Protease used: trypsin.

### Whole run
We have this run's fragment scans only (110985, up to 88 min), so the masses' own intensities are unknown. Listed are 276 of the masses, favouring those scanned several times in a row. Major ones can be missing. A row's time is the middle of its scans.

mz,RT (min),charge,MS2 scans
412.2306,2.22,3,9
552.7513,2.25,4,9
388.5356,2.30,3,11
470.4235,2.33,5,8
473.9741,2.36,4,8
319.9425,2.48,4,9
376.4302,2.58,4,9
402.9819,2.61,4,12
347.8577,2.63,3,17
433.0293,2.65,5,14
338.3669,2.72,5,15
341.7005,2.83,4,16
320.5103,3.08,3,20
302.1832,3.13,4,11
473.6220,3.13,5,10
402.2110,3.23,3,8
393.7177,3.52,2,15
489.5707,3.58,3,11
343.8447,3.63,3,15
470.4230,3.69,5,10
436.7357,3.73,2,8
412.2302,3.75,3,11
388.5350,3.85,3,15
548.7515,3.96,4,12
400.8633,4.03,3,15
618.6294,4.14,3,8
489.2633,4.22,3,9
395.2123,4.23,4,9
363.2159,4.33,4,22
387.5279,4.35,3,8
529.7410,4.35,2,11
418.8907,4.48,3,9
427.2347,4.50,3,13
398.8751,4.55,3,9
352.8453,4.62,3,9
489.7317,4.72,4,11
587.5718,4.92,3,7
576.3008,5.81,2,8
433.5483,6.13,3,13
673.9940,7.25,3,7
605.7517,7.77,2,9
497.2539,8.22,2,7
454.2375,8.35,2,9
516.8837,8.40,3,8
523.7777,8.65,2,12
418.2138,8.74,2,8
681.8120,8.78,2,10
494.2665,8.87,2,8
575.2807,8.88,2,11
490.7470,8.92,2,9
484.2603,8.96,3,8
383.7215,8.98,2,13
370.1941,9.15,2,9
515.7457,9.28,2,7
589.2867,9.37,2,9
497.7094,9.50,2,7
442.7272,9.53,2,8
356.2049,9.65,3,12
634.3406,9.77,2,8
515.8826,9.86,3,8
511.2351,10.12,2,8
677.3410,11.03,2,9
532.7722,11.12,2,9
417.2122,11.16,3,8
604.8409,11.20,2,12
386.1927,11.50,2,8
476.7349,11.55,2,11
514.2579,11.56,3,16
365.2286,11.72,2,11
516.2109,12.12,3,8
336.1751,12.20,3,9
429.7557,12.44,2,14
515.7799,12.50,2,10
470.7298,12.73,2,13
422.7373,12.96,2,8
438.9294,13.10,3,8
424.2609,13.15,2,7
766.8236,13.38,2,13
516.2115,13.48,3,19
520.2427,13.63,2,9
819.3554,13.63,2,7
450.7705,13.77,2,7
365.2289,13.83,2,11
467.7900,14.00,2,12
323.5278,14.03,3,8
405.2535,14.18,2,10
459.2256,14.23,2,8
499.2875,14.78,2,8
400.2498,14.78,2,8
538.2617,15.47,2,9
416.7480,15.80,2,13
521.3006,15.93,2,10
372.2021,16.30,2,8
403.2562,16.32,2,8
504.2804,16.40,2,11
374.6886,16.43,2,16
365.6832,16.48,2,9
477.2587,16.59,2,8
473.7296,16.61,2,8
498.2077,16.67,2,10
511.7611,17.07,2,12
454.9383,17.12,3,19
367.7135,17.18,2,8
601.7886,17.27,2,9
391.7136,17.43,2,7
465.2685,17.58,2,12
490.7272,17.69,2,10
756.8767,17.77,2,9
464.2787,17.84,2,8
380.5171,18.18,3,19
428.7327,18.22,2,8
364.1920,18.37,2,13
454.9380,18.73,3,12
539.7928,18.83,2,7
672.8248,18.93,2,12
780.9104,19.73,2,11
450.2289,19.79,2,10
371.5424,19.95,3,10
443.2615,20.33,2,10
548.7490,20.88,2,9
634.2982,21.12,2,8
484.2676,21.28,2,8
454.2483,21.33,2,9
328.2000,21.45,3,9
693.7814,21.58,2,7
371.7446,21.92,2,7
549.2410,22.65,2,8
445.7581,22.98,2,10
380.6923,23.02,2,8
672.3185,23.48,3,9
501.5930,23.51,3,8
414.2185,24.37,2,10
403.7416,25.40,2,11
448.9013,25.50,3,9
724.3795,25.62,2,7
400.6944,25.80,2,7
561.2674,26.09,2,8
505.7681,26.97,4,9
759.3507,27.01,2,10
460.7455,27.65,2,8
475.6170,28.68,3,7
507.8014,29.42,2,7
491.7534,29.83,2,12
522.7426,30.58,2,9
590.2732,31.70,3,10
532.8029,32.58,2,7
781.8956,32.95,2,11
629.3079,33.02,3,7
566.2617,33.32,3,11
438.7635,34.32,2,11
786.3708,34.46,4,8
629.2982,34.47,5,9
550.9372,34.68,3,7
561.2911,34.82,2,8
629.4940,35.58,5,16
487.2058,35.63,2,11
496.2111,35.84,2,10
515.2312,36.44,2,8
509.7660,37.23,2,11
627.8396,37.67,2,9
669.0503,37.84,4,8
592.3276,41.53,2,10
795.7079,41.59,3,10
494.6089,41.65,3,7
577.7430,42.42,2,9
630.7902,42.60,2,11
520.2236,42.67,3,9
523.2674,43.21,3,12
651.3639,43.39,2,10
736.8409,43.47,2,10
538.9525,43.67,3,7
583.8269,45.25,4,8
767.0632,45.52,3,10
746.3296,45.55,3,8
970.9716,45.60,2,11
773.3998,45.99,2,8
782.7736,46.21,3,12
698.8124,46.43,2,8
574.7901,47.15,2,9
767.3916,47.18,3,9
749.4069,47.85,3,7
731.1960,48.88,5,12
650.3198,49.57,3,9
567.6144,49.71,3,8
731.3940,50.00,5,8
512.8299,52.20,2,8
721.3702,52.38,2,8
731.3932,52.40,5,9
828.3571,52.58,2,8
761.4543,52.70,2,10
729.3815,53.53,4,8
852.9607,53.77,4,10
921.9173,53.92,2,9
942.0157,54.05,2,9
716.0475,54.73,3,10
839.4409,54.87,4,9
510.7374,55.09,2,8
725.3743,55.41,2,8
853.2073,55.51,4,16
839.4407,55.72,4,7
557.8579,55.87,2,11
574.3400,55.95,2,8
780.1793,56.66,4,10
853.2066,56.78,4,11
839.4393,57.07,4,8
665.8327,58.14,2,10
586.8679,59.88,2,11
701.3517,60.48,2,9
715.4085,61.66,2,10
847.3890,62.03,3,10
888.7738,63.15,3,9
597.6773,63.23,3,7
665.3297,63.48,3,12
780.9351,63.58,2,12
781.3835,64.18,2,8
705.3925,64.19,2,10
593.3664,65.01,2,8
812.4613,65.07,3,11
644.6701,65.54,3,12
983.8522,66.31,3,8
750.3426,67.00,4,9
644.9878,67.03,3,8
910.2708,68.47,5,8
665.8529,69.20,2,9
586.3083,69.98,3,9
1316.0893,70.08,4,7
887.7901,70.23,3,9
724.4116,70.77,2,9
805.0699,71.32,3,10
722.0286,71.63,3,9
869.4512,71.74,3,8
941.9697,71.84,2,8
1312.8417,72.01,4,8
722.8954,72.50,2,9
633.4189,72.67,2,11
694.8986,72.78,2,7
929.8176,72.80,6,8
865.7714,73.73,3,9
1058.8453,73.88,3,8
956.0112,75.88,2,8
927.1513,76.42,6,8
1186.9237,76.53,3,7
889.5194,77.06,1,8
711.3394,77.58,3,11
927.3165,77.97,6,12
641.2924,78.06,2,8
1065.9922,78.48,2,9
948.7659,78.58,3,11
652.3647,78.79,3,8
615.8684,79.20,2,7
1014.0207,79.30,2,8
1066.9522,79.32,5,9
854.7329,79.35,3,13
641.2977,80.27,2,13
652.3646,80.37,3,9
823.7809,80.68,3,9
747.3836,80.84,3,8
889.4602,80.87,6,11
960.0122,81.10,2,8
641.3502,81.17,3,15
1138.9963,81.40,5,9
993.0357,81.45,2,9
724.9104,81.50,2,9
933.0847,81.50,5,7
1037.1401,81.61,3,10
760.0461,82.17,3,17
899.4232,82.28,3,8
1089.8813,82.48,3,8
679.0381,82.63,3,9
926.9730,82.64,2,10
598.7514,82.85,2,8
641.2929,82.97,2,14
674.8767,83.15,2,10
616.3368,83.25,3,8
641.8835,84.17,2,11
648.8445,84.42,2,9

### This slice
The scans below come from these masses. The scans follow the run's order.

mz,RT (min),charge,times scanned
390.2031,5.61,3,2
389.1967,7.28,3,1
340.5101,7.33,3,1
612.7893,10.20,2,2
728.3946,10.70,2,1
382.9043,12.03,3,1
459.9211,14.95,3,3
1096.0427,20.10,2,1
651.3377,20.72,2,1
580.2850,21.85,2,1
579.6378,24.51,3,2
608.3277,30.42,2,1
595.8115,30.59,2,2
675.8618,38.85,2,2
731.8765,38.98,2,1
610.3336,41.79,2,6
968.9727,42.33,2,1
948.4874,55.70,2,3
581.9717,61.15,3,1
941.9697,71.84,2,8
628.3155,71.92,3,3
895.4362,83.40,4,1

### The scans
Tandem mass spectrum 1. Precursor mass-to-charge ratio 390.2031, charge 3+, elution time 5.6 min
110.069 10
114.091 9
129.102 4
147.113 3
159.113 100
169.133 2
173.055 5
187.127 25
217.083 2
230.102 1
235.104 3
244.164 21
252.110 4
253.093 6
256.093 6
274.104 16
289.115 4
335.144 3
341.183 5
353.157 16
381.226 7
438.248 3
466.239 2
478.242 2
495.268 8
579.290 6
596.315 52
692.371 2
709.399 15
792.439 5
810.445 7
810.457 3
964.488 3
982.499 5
Candidates:
#1 SVGDTITNHPK: 99%
Identified fragments: 110.07 is imm H; 129.10 is y1-H2O; 147.11 is y1; 159.11 is a2; 173.06 is int GD; 217.08 is int DT; 244.16 is y2; 252.11 is int NH; 256.09 is int GDT-H2O; 274.10 is int GDT; 335.14 is int TNH-H2O; 353.16 is int TNH; 381.23 is y3; 466.24 is int ITNH; 478.24 is y4-NH3; 495.27 is y4; 579.29 is y5-NH3; 596.32 is y5; 692.37 is y6-NH3; 709.40 is y6; 792.44 is y7-H2O; 810.45 is y7; 964.49 is y9-H2O; 982.50 is y9

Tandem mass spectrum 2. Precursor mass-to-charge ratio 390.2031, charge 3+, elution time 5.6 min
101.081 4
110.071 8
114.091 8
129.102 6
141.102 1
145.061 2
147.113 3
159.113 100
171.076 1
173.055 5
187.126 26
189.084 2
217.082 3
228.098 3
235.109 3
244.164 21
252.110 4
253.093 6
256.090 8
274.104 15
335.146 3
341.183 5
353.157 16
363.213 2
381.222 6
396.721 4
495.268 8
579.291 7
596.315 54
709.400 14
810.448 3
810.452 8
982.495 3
The same precursor as scan 1 and at about the same time. Recurring here: that scan's y1, y2, y3, y4, y5, y6, y7 and y9.
Candidates:
#1 SVGDTITNHPK: 99%
Identified fragments: 110.07 is imm H; 129.10 is y1-H2O; 145.06 is int GD-CO; 147.11 is y1; 159.11 is a2; 173.06 is int GD; 217.08 is int DT; 244.16 is y2; 252.11 is int NH; 274.10 is int GDT; 335.15 is int TNH-H2O; 353.16 is int TNH; 363.21 is y3-H2O; 381.22 is y3; 396.72 is y7-H2O++; 495.27 is y4; 579.29 is y5-NH3; 596.32 is y5; 709.40 is y6; 810.45 is y7; 982.50 is y9

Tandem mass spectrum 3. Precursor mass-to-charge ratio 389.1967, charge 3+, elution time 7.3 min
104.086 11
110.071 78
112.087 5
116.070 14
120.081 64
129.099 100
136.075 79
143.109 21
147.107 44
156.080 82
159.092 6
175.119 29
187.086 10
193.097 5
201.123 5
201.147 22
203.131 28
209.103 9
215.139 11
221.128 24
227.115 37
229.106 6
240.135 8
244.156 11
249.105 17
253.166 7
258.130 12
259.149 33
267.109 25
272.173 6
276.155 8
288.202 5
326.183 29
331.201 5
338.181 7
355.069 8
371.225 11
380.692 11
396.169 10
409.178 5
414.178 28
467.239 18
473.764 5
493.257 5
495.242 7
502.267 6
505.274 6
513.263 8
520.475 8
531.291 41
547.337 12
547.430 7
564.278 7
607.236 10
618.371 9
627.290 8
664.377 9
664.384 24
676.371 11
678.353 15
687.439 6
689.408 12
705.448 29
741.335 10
Candidates:
#1 EHFVNNVVAH: 99%
Identified fragments: 110.07 is imm H; 120.08 is imm F; 156.08 is y1; 209.10 is y2-H2O; 227.12 is y2; 267.11 is b2; 326.18 is y3; 396.17 is b3-H2O; 414.18 is b3; 495.24 is b4-H2O; 627.29 is b5; 741.34 is b6

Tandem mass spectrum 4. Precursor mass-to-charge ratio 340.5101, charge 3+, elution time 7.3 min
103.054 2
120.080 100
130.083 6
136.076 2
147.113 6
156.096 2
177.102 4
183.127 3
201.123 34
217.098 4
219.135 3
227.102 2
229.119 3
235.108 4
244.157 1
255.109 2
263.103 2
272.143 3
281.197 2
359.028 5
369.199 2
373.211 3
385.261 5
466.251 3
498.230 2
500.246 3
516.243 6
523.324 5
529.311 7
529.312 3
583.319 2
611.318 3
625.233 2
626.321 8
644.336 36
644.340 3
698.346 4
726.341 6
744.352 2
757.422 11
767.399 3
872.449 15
Candidates:
#1 FDIDRPEK: 99%
Identified fragments: 120.08 is imm F; 147.11 is y1; 201.12 is int DI-CO; 227.10 is int PE; 229.12 is int DI; 235.11 is a2; 263.10 is b2; 373.21 is y3; 498.23 is int DRPE; 500.25 is int DIDR; 529.31 is y4; 626.32 is y5-H2O; 644.34 is y5; 757.42 is y6; 872.45 is y7

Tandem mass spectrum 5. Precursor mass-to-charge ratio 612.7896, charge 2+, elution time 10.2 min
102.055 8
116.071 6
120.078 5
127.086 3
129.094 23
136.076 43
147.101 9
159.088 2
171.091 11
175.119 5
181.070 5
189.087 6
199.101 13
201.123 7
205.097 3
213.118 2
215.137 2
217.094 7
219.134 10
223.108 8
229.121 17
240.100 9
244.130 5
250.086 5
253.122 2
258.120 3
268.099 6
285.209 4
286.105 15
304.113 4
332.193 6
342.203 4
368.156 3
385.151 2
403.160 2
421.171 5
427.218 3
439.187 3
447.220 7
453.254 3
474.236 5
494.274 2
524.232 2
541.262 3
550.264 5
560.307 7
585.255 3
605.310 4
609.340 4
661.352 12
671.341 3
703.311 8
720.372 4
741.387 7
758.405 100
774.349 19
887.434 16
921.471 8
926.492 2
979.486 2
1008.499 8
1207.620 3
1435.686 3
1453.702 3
Candidates:
#1 ESSYPTLDNAK: 99%
Identified fragments: 102.06 is a1; 136.08 is imm Y; 189.09 is a2; 201.12 is y2-NH3; 215.14 is int TL; 286.11 is b3-H2O; 304.11 is b3; 332.19 is y3; 427.22 is int PTLD; 447.22 is y4; 541.26 is int PTLDN; 560.31 is y5; 661.35 is y6; 758.41 is y7; 921.47 is y8; 1008.50 is y9

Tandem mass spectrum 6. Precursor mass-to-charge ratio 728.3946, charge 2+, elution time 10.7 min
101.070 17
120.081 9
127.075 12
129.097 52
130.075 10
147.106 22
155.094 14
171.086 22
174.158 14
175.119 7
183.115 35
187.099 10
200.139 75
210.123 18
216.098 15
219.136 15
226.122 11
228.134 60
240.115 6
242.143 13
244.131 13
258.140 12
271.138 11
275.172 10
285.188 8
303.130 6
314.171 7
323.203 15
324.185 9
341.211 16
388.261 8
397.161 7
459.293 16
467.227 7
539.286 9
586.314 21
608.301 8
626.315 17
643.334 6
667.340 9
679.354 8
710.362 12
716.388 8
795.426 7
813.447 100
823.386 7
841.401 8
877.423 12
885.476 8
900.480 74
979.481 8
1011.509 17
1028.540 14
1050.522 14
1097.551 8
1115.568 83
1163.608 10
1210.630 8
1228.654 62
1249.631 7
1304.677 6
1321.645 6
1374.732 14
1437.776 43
Candidates:
#1 QVISQSPEGAALQK: 99%
Identified fragments: 101.07 is a1; 200.14 is a2; 210.12 is b2-H2O; 216.10 is int SQ; 228.13 is b2; 275.17 is y2; 303.13 is int SQS; 459.29 is y4; 539.29 is b5-NH3; 626.32 is b6-NH3; 716.39 is y7; 813.45 is y8; 900.48 is y9; 979.48 is b10-H2O; 1011.51 is y10-NH3; 1028.54 is y10; 1050.52 is b11-H2O; 1097.55 is y11-H2O; 1115.57 is y11; 1163.61 is b12-H2O; 1228.65 is y12

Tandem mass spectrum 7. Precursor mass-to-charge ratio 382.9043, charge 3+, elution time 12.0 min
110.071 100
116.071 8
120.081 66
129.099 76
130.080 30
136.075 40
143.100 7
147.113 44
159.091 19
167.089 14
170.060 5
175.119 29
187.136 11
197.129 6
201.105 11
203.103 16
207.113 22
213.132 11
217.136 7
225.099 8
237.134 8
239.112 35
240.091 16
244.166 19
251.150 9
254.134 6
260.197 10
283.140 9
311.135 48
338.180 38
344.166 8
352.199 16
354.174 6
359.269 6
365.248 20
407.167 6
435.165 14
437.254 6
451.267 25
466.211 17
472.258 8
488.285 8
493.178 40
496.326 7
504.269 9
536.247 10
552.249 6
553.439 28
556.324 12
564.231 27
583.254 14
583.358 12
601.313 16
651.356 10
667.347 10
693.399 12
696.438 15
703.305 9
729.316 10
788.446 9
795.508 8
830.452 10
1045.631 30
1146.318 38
Candidates:
#1 THIVLSHVLK: 99%
Identified fragments: 110.07 is imm H; 147.11 is y1; 217.14 is b4-H2O++; 239.11 is b2; 260.20 is y2; 352.20 is b3; 359.27 is y3; 437.25 is int VLSH; 451.27 is b4; 496.33 is y4; 583.36 is y5; 696.44 is y6; 788.45 is b7; 795.51 is y7

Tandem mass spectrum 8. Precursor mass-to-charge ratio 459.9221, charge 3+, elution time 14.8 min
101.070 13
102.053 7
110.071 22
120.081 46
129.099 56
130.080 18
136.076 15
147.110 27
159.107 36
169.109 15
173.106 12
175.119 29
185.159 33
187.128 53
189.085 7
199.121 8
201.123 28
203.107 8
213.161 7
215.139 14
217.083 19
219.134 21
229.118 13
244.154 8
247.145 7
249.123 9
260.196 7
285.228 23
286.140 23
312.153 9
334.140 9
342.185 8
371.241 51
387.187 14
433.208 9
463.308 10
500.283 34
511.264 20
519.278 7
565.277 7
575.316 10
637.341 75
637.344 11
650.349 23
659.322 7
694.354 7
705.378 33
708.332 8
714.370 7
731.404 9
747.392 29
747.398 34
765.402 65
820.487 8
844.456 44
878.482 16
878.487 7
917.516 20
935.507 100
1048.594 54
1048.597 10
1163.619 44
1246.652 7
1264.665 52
Candidates:
#1 ITDLGLQHEPVR: 99%
Identified fragments: 101.07 is imm Q; 110.07 is imm H; 175.12 is y1; 189.09 is int TD-CO; 201.12 is int DL-CO; 215.14 is b2; 217.08 is int TD; 229.12 is int DL; 286.14 is int DLG; 312.15 is b3-H2O; 371.24 is y3; 387.19 is int TDLG; 500.28 is y4; 637.34 is y5; 747.39 is y6-H2O; 765.40 is y6; 935.51 is y8; 1048.59 is y9; 1163.62 is y10; 1246.65 is y11-H2O; 1264.67 is y11

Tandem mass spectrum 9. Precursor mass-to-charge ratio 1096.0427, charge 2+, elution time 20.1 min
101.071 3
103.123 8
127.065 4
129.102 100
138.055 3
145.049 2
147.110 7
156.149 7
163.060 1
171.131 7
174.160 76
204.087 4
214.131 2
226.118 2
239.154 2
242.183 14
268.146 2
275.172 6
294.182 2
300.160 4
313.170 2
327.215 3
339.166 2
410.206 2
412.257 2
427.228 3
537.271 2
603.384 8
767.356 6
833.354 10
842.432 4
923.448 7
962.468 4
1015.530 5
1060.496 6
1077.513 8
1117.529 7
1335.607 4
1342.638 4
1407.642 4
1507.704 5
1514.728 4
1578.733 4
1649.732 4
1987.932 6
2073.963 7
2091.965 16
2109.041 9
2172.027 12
Candidates:
#1 LAQGGLAATAAM(ox)GHGVTEDQFK selected as M+2: 99%
Identified fragments: 101.07 is imm Q; 129.10 is y1-H2O; 147.11 is y1; 294.18 is y2; 410.21 is b5-NH3; 427.23 is b5; 537.27 is y4; 767.36 is y6; 923.45 is y8; 1060.50 is y9; 1117.53 is y10; 1335.61 is y12; 1342.64 is y13-CH4SO; 1507.70 is y14; 1514.73 is y15-CH4SO; 1578.73 is y15; 1649.73 is y16; 1987.93 is y20-NH3

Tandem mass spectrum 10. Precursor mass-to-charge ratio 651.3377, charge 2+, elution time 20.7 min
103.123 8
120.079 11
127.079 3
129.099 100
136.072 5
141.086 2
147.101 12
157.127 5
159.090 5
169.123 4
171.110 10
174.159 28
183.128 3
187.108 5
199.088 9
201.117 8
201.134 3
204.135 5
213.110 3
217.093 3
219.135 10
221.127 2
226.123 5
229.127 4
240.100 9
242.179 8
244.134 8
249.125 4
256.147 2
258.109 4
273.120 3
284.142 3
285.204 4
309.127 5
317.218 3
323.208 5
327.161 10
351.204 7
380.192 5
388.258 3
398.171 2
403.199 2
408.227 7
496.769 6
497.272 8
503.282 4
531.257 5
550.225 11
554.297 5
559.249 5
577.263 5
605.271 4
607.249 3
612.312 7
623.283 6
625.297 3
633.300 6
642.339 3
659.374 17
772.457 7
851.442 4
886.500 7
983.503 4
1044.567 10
Candidates:
#1 EQSANIGVDALGK: 99%
Identified fragments: 187.11 is y2-NH3; 204.14 is y2; 240.10 is b2-H2O; 258.11 is b2; 317.22 is y3; 388.26 is y4; 398.17 is b4-H2O; 503.28 is y5; 625.30 is b6-H2O; 642.34 is prec-H2O++; 659.37 is y7; 772.46 is y8; 886.50 is y9; 1044.57 is y11

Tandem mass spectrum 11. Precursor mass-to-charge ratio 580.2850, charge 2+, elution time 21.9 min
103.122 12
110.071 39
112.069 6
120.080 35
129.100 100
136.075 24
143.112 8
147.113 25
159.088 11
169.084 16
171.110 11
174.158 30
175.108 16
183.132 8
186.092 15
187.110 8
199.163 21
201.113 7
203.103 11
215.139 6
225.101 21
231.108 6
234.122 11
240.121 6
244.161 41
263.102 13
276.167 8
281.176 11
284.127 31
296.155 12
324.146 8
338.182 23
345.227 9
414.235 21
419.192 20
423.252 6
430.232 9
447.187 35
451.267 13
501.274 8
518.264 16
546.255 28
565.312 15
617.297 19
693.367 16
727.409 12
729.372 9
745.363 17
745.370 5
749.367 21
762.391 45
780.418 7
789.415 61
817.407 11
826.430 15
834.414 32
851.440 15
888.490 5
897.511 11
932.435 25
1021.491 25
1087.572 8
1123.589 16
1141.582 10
Candidates:
#1 FDAPLDAPDAK: 85%
#2 another sequence or form: 15%
Identified fragments: 120.08 is imm F; 147.11 is y1; 263.10 is b2; 430.23 is y4; 501.27 is y5; 729.37 is y7; 826.43 is y8

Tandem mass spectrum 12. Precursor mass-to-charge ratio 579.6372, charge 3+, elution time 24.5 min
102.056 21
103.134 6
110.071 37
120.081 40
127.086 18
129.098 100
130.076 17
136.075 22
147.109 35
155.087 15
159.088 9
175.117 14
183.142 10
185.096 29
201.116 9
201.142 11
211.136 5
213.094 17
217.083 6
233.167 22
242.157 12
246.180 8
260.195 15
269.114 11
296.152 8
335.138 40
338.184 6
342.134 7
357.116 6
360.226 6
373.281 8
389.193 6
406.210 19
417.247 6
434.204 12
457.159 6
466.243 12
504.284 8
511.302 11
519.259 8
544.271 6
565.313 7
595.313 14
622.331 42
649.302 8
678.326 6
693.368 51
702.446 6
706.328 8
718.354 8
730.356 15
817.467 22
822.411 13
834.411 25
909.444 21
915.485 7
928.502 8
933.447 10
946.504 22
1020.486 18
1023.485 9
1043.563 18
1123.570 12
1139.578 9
Candidates:
#1 FIKDPLNSEAGVQYR: 99%
Identified fragments: 102.06 is imm E; 120.08 is imm F; 136.08 is imm Y; 175.12 is y1; 233.17 is a2; 338.18 is y2; 466.24 is y3; 504.28 is b4; 565.31 is y4; 622.33 is y5; 693.37 is y6; 730.36 is y13-NH3++; 822.41 is y7; 909.44 is y8; 915.49 is b8; 1023.49 is y9

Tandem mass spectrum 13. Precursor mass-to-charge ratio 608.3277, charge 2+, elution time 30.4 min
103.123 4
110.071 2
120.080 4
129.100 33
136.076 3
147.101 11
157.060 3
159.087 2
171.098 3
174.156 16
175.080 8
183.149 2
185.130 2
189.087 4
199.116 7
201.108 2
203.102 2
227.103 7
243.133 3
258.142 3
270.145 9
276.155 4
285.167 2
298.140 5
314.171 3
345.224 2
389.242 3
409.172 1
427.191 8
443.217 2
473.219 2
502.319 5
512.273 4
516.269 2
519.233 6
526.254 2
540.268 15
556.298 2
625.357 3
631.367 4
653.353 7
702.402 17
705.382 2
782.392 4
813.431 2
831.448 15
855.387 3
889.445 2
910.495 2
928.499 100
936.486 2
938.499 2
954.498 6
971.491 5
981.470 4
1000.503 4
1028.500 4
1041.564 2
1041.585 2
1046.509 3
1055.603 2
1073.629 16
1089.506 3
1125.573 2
Candidates:
#1 SSLPEAELIEK: 99%
Identified fragments: 157.06 is b2-H2O; 227.10 is int PE; 243.13 is int EL; 258.14 is y2-H2O; 270.15 is b3-H2O; 276.16 is y2; 298.14 is int PEA; 314.17 is int AEL; 389.24 is y3; 443.22 is int EAEL; 502.32 is y4; 540.27 is int PEAEL; 556.30 is y10-NH3++; 631.37 is y5; 653.35 is int PEAELI; 702.40 is y6; 813.43 is y7-H2O; 831.45 is y7; 910.50 is y8-H2O; 928.50 is y8; 1041.59 is y9

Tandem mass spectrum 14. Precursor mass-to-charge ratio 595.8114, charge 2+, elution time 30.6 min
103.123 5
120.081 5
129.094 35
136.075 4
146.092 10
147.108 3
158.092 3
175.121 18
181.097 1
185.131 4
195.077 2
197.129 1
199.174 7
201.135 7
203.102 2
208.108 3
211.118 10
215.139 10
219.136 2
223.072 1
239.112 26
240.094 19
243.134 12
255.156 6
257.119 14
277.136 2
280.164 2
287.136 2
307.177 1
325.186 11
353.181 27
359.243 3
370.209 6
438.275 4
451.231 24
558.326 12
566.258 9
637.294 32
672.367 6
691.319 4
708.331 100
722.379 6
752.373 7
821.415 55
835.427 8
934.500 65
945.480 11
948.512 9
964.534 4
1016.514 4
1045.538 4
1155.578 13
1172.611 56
Candidates:
#1 QQLIAADFER: 99%
Identified fragments: 120.08 is imm F; 158.09 is y1-NH3; 175.12 is y1; 239.11 is b2-H2O; 287.14 is y2-NH3; 353.18 is b3-NH3; 370.21 is b3; 451.23 is y3; 566.26 is y4; 637.29 is y5; 708.33 is y6; 722.38 is b7-H2O; 821.42 is y7; 934.50 is y8; 1016.51 is b9; 1045.54 is y9-NH3

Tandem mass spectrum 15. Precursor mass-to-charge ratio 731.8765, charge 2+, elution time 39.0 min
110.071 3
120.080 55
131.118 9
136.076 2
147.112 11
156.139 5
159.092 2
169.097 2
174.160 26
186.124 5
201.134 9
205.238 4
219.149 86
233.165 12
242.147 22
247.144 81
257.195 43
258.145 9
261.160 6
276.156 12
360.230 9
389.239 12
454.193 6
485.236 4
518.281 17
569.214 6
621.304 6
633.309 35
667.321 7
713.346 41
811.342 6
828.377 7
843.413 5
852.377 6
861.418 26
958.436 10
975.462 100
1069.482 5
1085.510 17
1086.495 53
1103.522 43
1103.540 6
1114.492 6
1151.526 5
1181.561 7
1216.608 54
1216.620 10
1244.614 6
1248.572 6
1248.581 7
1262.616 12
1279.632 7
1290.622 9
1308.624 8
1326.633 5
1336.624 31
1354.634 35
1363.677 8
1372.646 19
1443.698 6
Candidates:
#1 VFLQNEVDEIEK: 99%
Identified fragments: 120.08 is imm F; 147.11 is y1; 219.15 is a2; 233.17 is int FL-CO; 247.14 is b2; 258.15 is y2-H2O; 261.16 is int FL; 276.16 is y2; 360.23 is b3; 389.24 is y3; 485.24 is int LQNE; 518.28 is y4; 633.31 is y5; 843.41 is y7-H2O; 861.42 is y7; 958.44 is y8-NH3; 975.46 is y8; 1085.51 is y9-H2O; 1086.50 is y9-NH3; 1103.52 is y9; 1216.61 is y10; 1363.68 is y11

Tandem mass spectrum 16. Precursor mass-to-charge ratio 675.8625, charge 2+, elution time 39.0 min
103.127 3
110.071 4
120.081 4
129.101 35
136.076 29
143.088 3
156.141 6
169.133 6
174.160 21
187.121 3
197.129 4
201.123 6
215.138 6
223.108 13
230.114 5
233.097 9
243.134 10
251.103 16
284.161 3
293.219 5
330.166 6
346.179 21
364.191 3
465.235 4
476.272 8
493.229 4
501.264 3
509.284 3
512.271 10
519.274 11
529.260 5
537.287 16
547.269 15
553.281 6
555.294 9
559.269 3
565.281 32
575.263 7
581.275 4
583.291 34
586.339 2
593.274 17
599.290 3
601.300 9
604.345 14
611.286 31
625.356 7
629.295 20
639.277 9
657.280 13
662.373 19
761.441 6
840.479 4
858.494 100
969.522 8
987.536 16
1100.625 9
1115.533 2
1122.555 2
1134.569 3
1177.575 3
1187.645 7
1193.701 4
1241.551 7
Candidates:
#1 YSLEPVSVELSK: 99%
Identified fragments: 129.10 is y1-H2O; 136.08 is imm Y; 223.11 is a2; 251.10 is b2; 284.16 is int PVS; 330.17 is int SLE; 346.18 is b3-H2O; 364.19 is b3; 465.24 is a4; 476.27 is y4; 493.23 is b4; 512.27 is int PVSVE; 625.36 is int PVSVEL; 662.37 is y6; 761.44 is y7; 840.48 is y8-H2O; 858.49 is y8; 969.52 is y9-H2O; 987.54 is y9; 1100.63 is y10; 1187.65 is y11

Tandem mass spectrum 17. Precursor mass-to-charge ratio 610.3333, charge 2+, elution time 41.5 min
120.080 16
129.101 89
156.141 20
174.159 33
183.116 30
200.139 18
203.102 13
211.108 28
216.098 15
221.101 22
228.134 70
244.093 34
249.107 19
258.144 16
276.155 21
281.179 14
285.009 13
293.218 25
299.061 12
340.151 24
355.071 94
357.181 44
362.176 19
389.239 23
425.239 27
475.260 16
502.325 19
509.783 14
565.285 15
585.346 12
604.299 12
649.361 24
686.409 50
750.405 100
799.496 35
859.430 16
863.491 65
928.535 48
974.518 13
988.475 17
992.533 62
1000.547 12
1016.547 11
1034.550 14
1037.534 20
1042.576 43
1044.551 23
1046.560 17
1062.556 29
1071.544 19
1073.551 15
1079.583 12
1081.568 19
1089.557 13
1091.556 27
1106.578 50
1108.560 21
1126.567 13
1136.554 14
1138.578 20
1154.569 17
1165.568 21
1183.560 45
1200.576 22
Candidates:
#1 INELTM(ox)LIEK: 99%
Identified fragments: 129.10 is y1-H2O; 200.14 is a2; 211.11 is b2-NH3; 228.13 is b2; 258.14 is y2-H2O; 276.16 is y2; 340.15 is b3-NH3; 357.18 is b3; 362.18 is int LTM(ox); 389.24 is y3; 475.26 is int LTM(ox)L; 502.33 is y4; 649.36 is y5; 686.41 is y6-CH4SO; 750.41 is y6; 799.50 is y7-CH4SO; 863.49 is y7; 928.54 is y8-CH4SO; 974.52 is y8-H2O; 992.53 is y8; 1042.58 is y9-CH4SO; 1073.55 is b9; 1089.56 is y9-NH3; 1106.58 is y9

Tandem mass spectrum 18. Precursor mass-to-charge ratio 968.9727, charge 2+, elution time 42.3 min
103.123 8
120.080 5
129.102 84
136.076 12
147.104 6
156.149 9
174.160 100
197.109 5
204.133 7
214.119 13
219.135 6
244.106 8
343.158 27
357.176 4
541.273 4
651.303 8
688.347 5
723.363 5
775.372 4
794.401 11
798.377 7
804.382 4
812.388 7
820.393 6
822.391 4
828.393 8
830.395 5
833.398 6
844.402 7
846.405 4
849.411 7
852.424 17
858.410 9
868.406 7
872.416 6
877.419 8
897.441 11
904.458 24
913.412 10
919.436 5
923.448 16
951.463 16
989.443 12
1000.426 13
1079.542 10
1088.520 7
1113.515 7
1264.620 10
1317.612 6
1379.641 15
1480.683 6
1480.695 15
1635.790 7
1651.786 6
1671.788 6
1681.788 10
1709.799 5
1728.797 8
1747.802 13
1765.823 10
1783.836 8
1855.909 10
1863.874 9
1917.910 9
Candidates:
#1 VNEITN(deam)GQGVEAAFDSVGK selected as M+1: 90%
Identified fragments: 120.08 is imm F; 129.10 is y1-H2O; 204.13 is y2; 214.12 is b2; 343.16 is b3; 723.36 is y7; 794.40 is y8; 923.45 is y9; 1079.54 is y11; 1264.62 is y13; 1379.64 is y14; 1480.70 is y15

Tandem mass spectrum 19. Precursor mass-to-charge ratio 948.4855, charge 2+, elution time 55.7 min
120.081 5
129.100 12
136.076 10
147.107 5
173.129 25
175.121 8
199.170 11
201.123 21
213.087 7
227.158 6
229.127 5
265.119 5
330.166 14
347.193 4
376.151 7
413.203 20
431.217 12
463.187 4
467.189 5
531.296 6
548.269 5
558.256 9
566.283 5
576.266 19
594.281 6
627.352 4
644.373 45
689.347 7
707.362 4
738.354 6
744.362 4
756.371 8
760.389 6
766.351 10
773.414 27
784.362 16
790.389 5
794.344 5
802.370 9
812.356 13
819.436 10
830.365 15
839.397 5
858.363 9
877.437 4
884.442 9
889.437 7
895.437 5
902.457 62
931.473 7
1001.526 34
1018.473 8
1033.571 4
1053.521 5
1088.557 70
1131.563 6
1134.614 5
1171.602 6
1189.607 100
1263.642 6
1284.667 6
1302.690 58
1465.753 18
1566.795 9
Candidates:
#1 SIETYLTSVEEPLSATR: 99%
Identified fragments: 136.08 is imm Y; 173.13 is a2; 175.12 is y1; 201.12 is b2; 265.12 is int TY; 330.17 is b3; 413.20 is b4-H2O; 431.22 is b4; 566.28 is a5; 576.27 is b5-H2O; 594.28 is b5; 627.35 is y6-NH3; 644.37 is y6; 689.35 is b6-H2O; 707.36 is b6; 773.41 is y7; 877.44 is b8-H2O; 884.44 is y8-H2O; 895.44 is b8; 902.46 is y8; 1001.53 is y9; 1088.56 is y10; 1171.60 is y11-H2O; 1189.61 is y11; 1284.67 is y12-H2O; 1302.69 is y12; 1465.75 is y13; 1566.80 is y14

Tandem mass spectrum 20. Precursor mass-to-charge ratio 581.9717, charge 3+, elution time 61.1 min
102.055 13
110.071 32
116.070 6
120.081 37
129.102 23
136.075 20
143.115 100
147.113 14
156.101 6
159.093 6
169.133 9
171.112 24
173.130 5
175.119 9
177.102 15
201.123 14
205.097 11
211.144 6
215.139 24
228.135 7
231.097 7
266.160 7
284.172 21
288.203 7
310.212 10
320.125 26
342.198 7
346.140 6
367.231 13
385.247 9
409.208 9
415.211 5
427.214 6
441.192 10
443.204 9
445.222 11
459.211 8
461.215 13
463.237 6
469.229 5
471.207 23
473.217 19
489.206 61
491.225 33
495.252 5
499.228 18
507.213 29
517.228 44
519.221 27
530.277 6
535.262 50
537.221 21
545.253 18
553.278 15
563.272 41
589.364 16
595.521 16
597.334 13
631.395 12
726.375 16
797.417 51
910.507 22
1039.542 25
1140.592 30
Candidates:
#1 GLGFN(deam)LTELAEAEIHK selected as M+1: 85%
#2 another sequence or form: 15%
Identified fragments: 102.06 is imm E; 110.07 is imm H; 120.08 is imm F; 129.10 is y1-H2O; 143.12 is a2; 147.11 is y1; 171.11 is b2; 228.14 is b3; 266.16 is y2-H2O; 284.17 is y2; 320.13 is int GFN(deam); 459.21 is int N(deam)LTE; 597.33 is y5; 726.38 is y6; 797.42 is y7; 910.51 is y8; 1039.54 is y9; 1140.59 is y10

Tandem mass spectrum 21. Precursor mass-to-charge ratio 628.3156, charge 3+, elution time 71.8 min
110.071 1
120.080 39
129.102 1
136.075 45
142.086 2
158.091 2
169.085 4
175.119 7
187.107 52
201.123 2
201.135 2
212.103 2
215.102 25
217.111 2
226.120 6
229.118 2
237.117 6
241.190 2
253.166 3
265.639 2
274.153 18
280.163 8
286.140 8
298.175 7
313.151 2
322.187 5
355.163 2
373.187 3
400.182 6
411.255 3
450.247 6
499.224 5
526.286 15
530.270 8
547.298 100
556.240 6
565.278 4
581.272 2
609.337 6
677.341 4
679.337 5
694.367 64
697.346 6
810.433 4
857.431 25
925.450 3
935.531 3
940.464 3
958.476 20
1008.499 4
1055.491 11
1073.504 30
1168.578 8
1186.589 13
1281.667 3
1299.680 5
Candidates:
#1 DVANPSLLDTYFPQFR: 99%
Identified fragments: 120.08 is imm F; 136.08 is imm Y; 158.09 is y1-NH3; 175.12 is y1; 187.11 is a2; 201.12 is int SL; 212.10 is int NP; 215.10 is b2; 217.11 is y3-NH3++; 226.12 is int PQ; 229.12 is int LD; 265.64 is y4-NH3++; 274.15 is y4++; 286.14 is b3; 298.18 is int PSL; 322.19 is y2; 373.19 is int FPQ; 400.18 is b4; 450.25 is y3; 526.29 is int PSLLD; 530.27 is y4-NH3; 547.30 is y4; 677.34 is y5-NH3; 679.34 is b7-H2O; 694.37 is y5; 697.35 is b7; 810.43 is b8; 857.43 is y6; 925.45 is b9; 940.46 is y7-H2O; 958.48 is y7; 1008.50 is b10-H2O; 1055.49 is y8-H2O; 1073.50 is y8; 1168.58 is y9-H2O; 1186.59 is y9; 1281.67 is y10-H2O; 1299.68 is y10

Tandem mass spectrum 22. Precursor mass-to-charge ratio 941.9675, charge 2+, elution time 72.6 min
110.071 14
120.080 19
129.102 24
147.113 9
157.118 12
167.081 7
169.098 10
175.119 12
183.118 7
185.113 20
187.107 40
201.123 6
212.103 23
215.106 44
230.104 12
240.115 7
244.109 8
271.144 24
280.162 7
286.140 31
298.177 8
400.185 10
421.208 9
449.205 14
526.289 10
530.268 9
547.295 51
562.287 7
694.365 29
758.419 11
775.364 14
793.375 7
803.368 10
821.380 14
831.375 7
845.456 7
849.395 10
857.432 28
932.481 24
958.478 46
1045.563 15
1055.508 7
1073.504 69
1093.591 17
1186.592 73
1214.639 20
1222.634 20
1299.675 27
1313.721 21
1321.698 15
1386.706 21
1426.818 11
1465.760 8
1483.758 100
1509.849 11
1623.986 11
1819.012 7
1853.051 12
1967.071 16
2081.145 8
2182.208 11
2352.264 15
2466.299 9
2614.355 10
The same neutral mass as scan 21, in a different charge state. Shared peaks include that scan's y1, y4, y5, y6, y7, y8, y9 and y10.
Candidates:
#1 DVANPSLLDTYFPQFR: 99%
Identified fragments: 120.08 is imm F; 175.12 is y1; 187.11 is a2; 201.12 is int SL; 212.10 is int NP; 215.11 is b2; 286.14 is b3; 298.18 is int PSL; 400.19 is b4; 526.29 is int PSLLD; 530.27 is y4-NH3; 547.30 is y4; 694.37 is y5; 857.43 is y6; 958.48 is y7; 1073.50 is y8; 1186.59 is y9; 1299.68 is y10; 1386.71 is y11; 1465.76 is y12-H2O; 1483.76 is y12

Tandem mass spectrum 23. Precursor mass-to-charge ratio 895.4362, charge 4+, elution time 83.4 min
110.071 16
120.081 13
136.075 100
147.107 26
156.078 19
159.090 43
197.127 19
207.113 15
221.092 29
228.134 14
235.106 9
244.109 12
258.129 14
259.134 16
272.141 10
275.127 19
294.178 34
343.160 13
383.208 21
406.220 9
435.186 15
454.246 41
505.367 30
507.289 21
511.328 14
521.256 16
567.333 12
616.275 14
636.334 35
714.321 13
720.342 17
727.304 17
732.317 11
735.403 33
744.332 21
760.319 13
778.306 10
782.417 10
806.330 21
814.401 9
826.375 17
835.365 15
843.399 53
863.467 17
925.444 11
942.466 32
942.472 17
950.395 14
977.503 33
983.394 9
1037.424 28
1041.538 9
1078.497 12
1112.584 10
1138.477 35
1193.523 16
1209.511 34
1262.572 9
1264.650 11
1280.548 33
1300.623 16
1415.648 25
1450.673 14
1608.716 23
Candidates:
#1 VQDWTNVVVAYEPVWAIGTGLAATSDDAQDIHH: 99%
Identified fragments: 110.07 is imm H; 136.08 is y3+++; 156.08 is y1; 159.09 is imm W; 197.13 is int PV; 207.11 is int AY-CO; 228.13 is b2; 235.11 is int AY; 275.13 is y2-H2O; 343.16 is b3; 383.21 is int PVW; 406.22 is y3; 454.25 is int PVWA; 720.34 is y6; 727.30 is b6-NH3; 744.33 is b6; 826.38 is b7-NH3; 835.37 is y7; 843.40 is b7; 925.44 is b8-NH3; 942.47 is b8; 950.40 is y8; 1037.42 is y9; 1041.54 is b9; 1112.58 is b10; 1138.48 is y10; 1209.51 is y11; 1280.55 is y12; 1450.67 is y14; 1608.72 is y16

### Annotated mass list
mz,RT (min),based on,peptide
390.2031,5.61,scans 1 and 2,SVGDTITNHPK
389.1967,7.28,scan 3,EHFVNNVVAH
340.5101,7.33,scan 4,FDIDRPEK
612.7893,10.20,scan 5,ESSYPTLDNAK
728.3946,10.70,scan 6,QVISQSPEGAALQK
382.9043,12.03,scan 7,THIVLSHVLK
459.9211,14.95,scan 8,ITDLGLQHEPVR
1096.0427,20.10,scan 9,LAQGGLAATAAM(ox)GHGVTEDQFK selected as M+2
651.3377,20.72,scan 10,EQSANIGVDALGK
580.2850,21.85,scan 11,FDAPLDAPDAK
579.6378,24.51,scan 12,FIKDPLNSEAGVQYR
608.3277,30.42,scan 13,SSLPEAELIEK
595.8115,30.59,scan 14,QQLIAADFER
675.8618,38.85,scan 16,YSLEPVSVELSK
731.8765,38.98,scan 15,VFLQNEVDEIEK
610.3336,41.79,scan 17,INELTM(ox)LIEK
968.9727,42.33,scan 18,VNEITN(deam)GQGVEAAFDSVGK selected as M+1
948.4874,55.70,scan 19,SIETYLTSVEEPLSATR
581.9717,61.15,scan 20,GLGFN(deam)LTELAEAEIHK selected as M+1
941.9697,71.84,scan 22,DVANPSLLDTYFPQFR
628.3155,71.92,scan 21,DVANPSLLDTYFPQFR
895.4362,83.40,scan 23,VQDWTNVVVAYEPVWAIGTGLAATSDDAQDIHH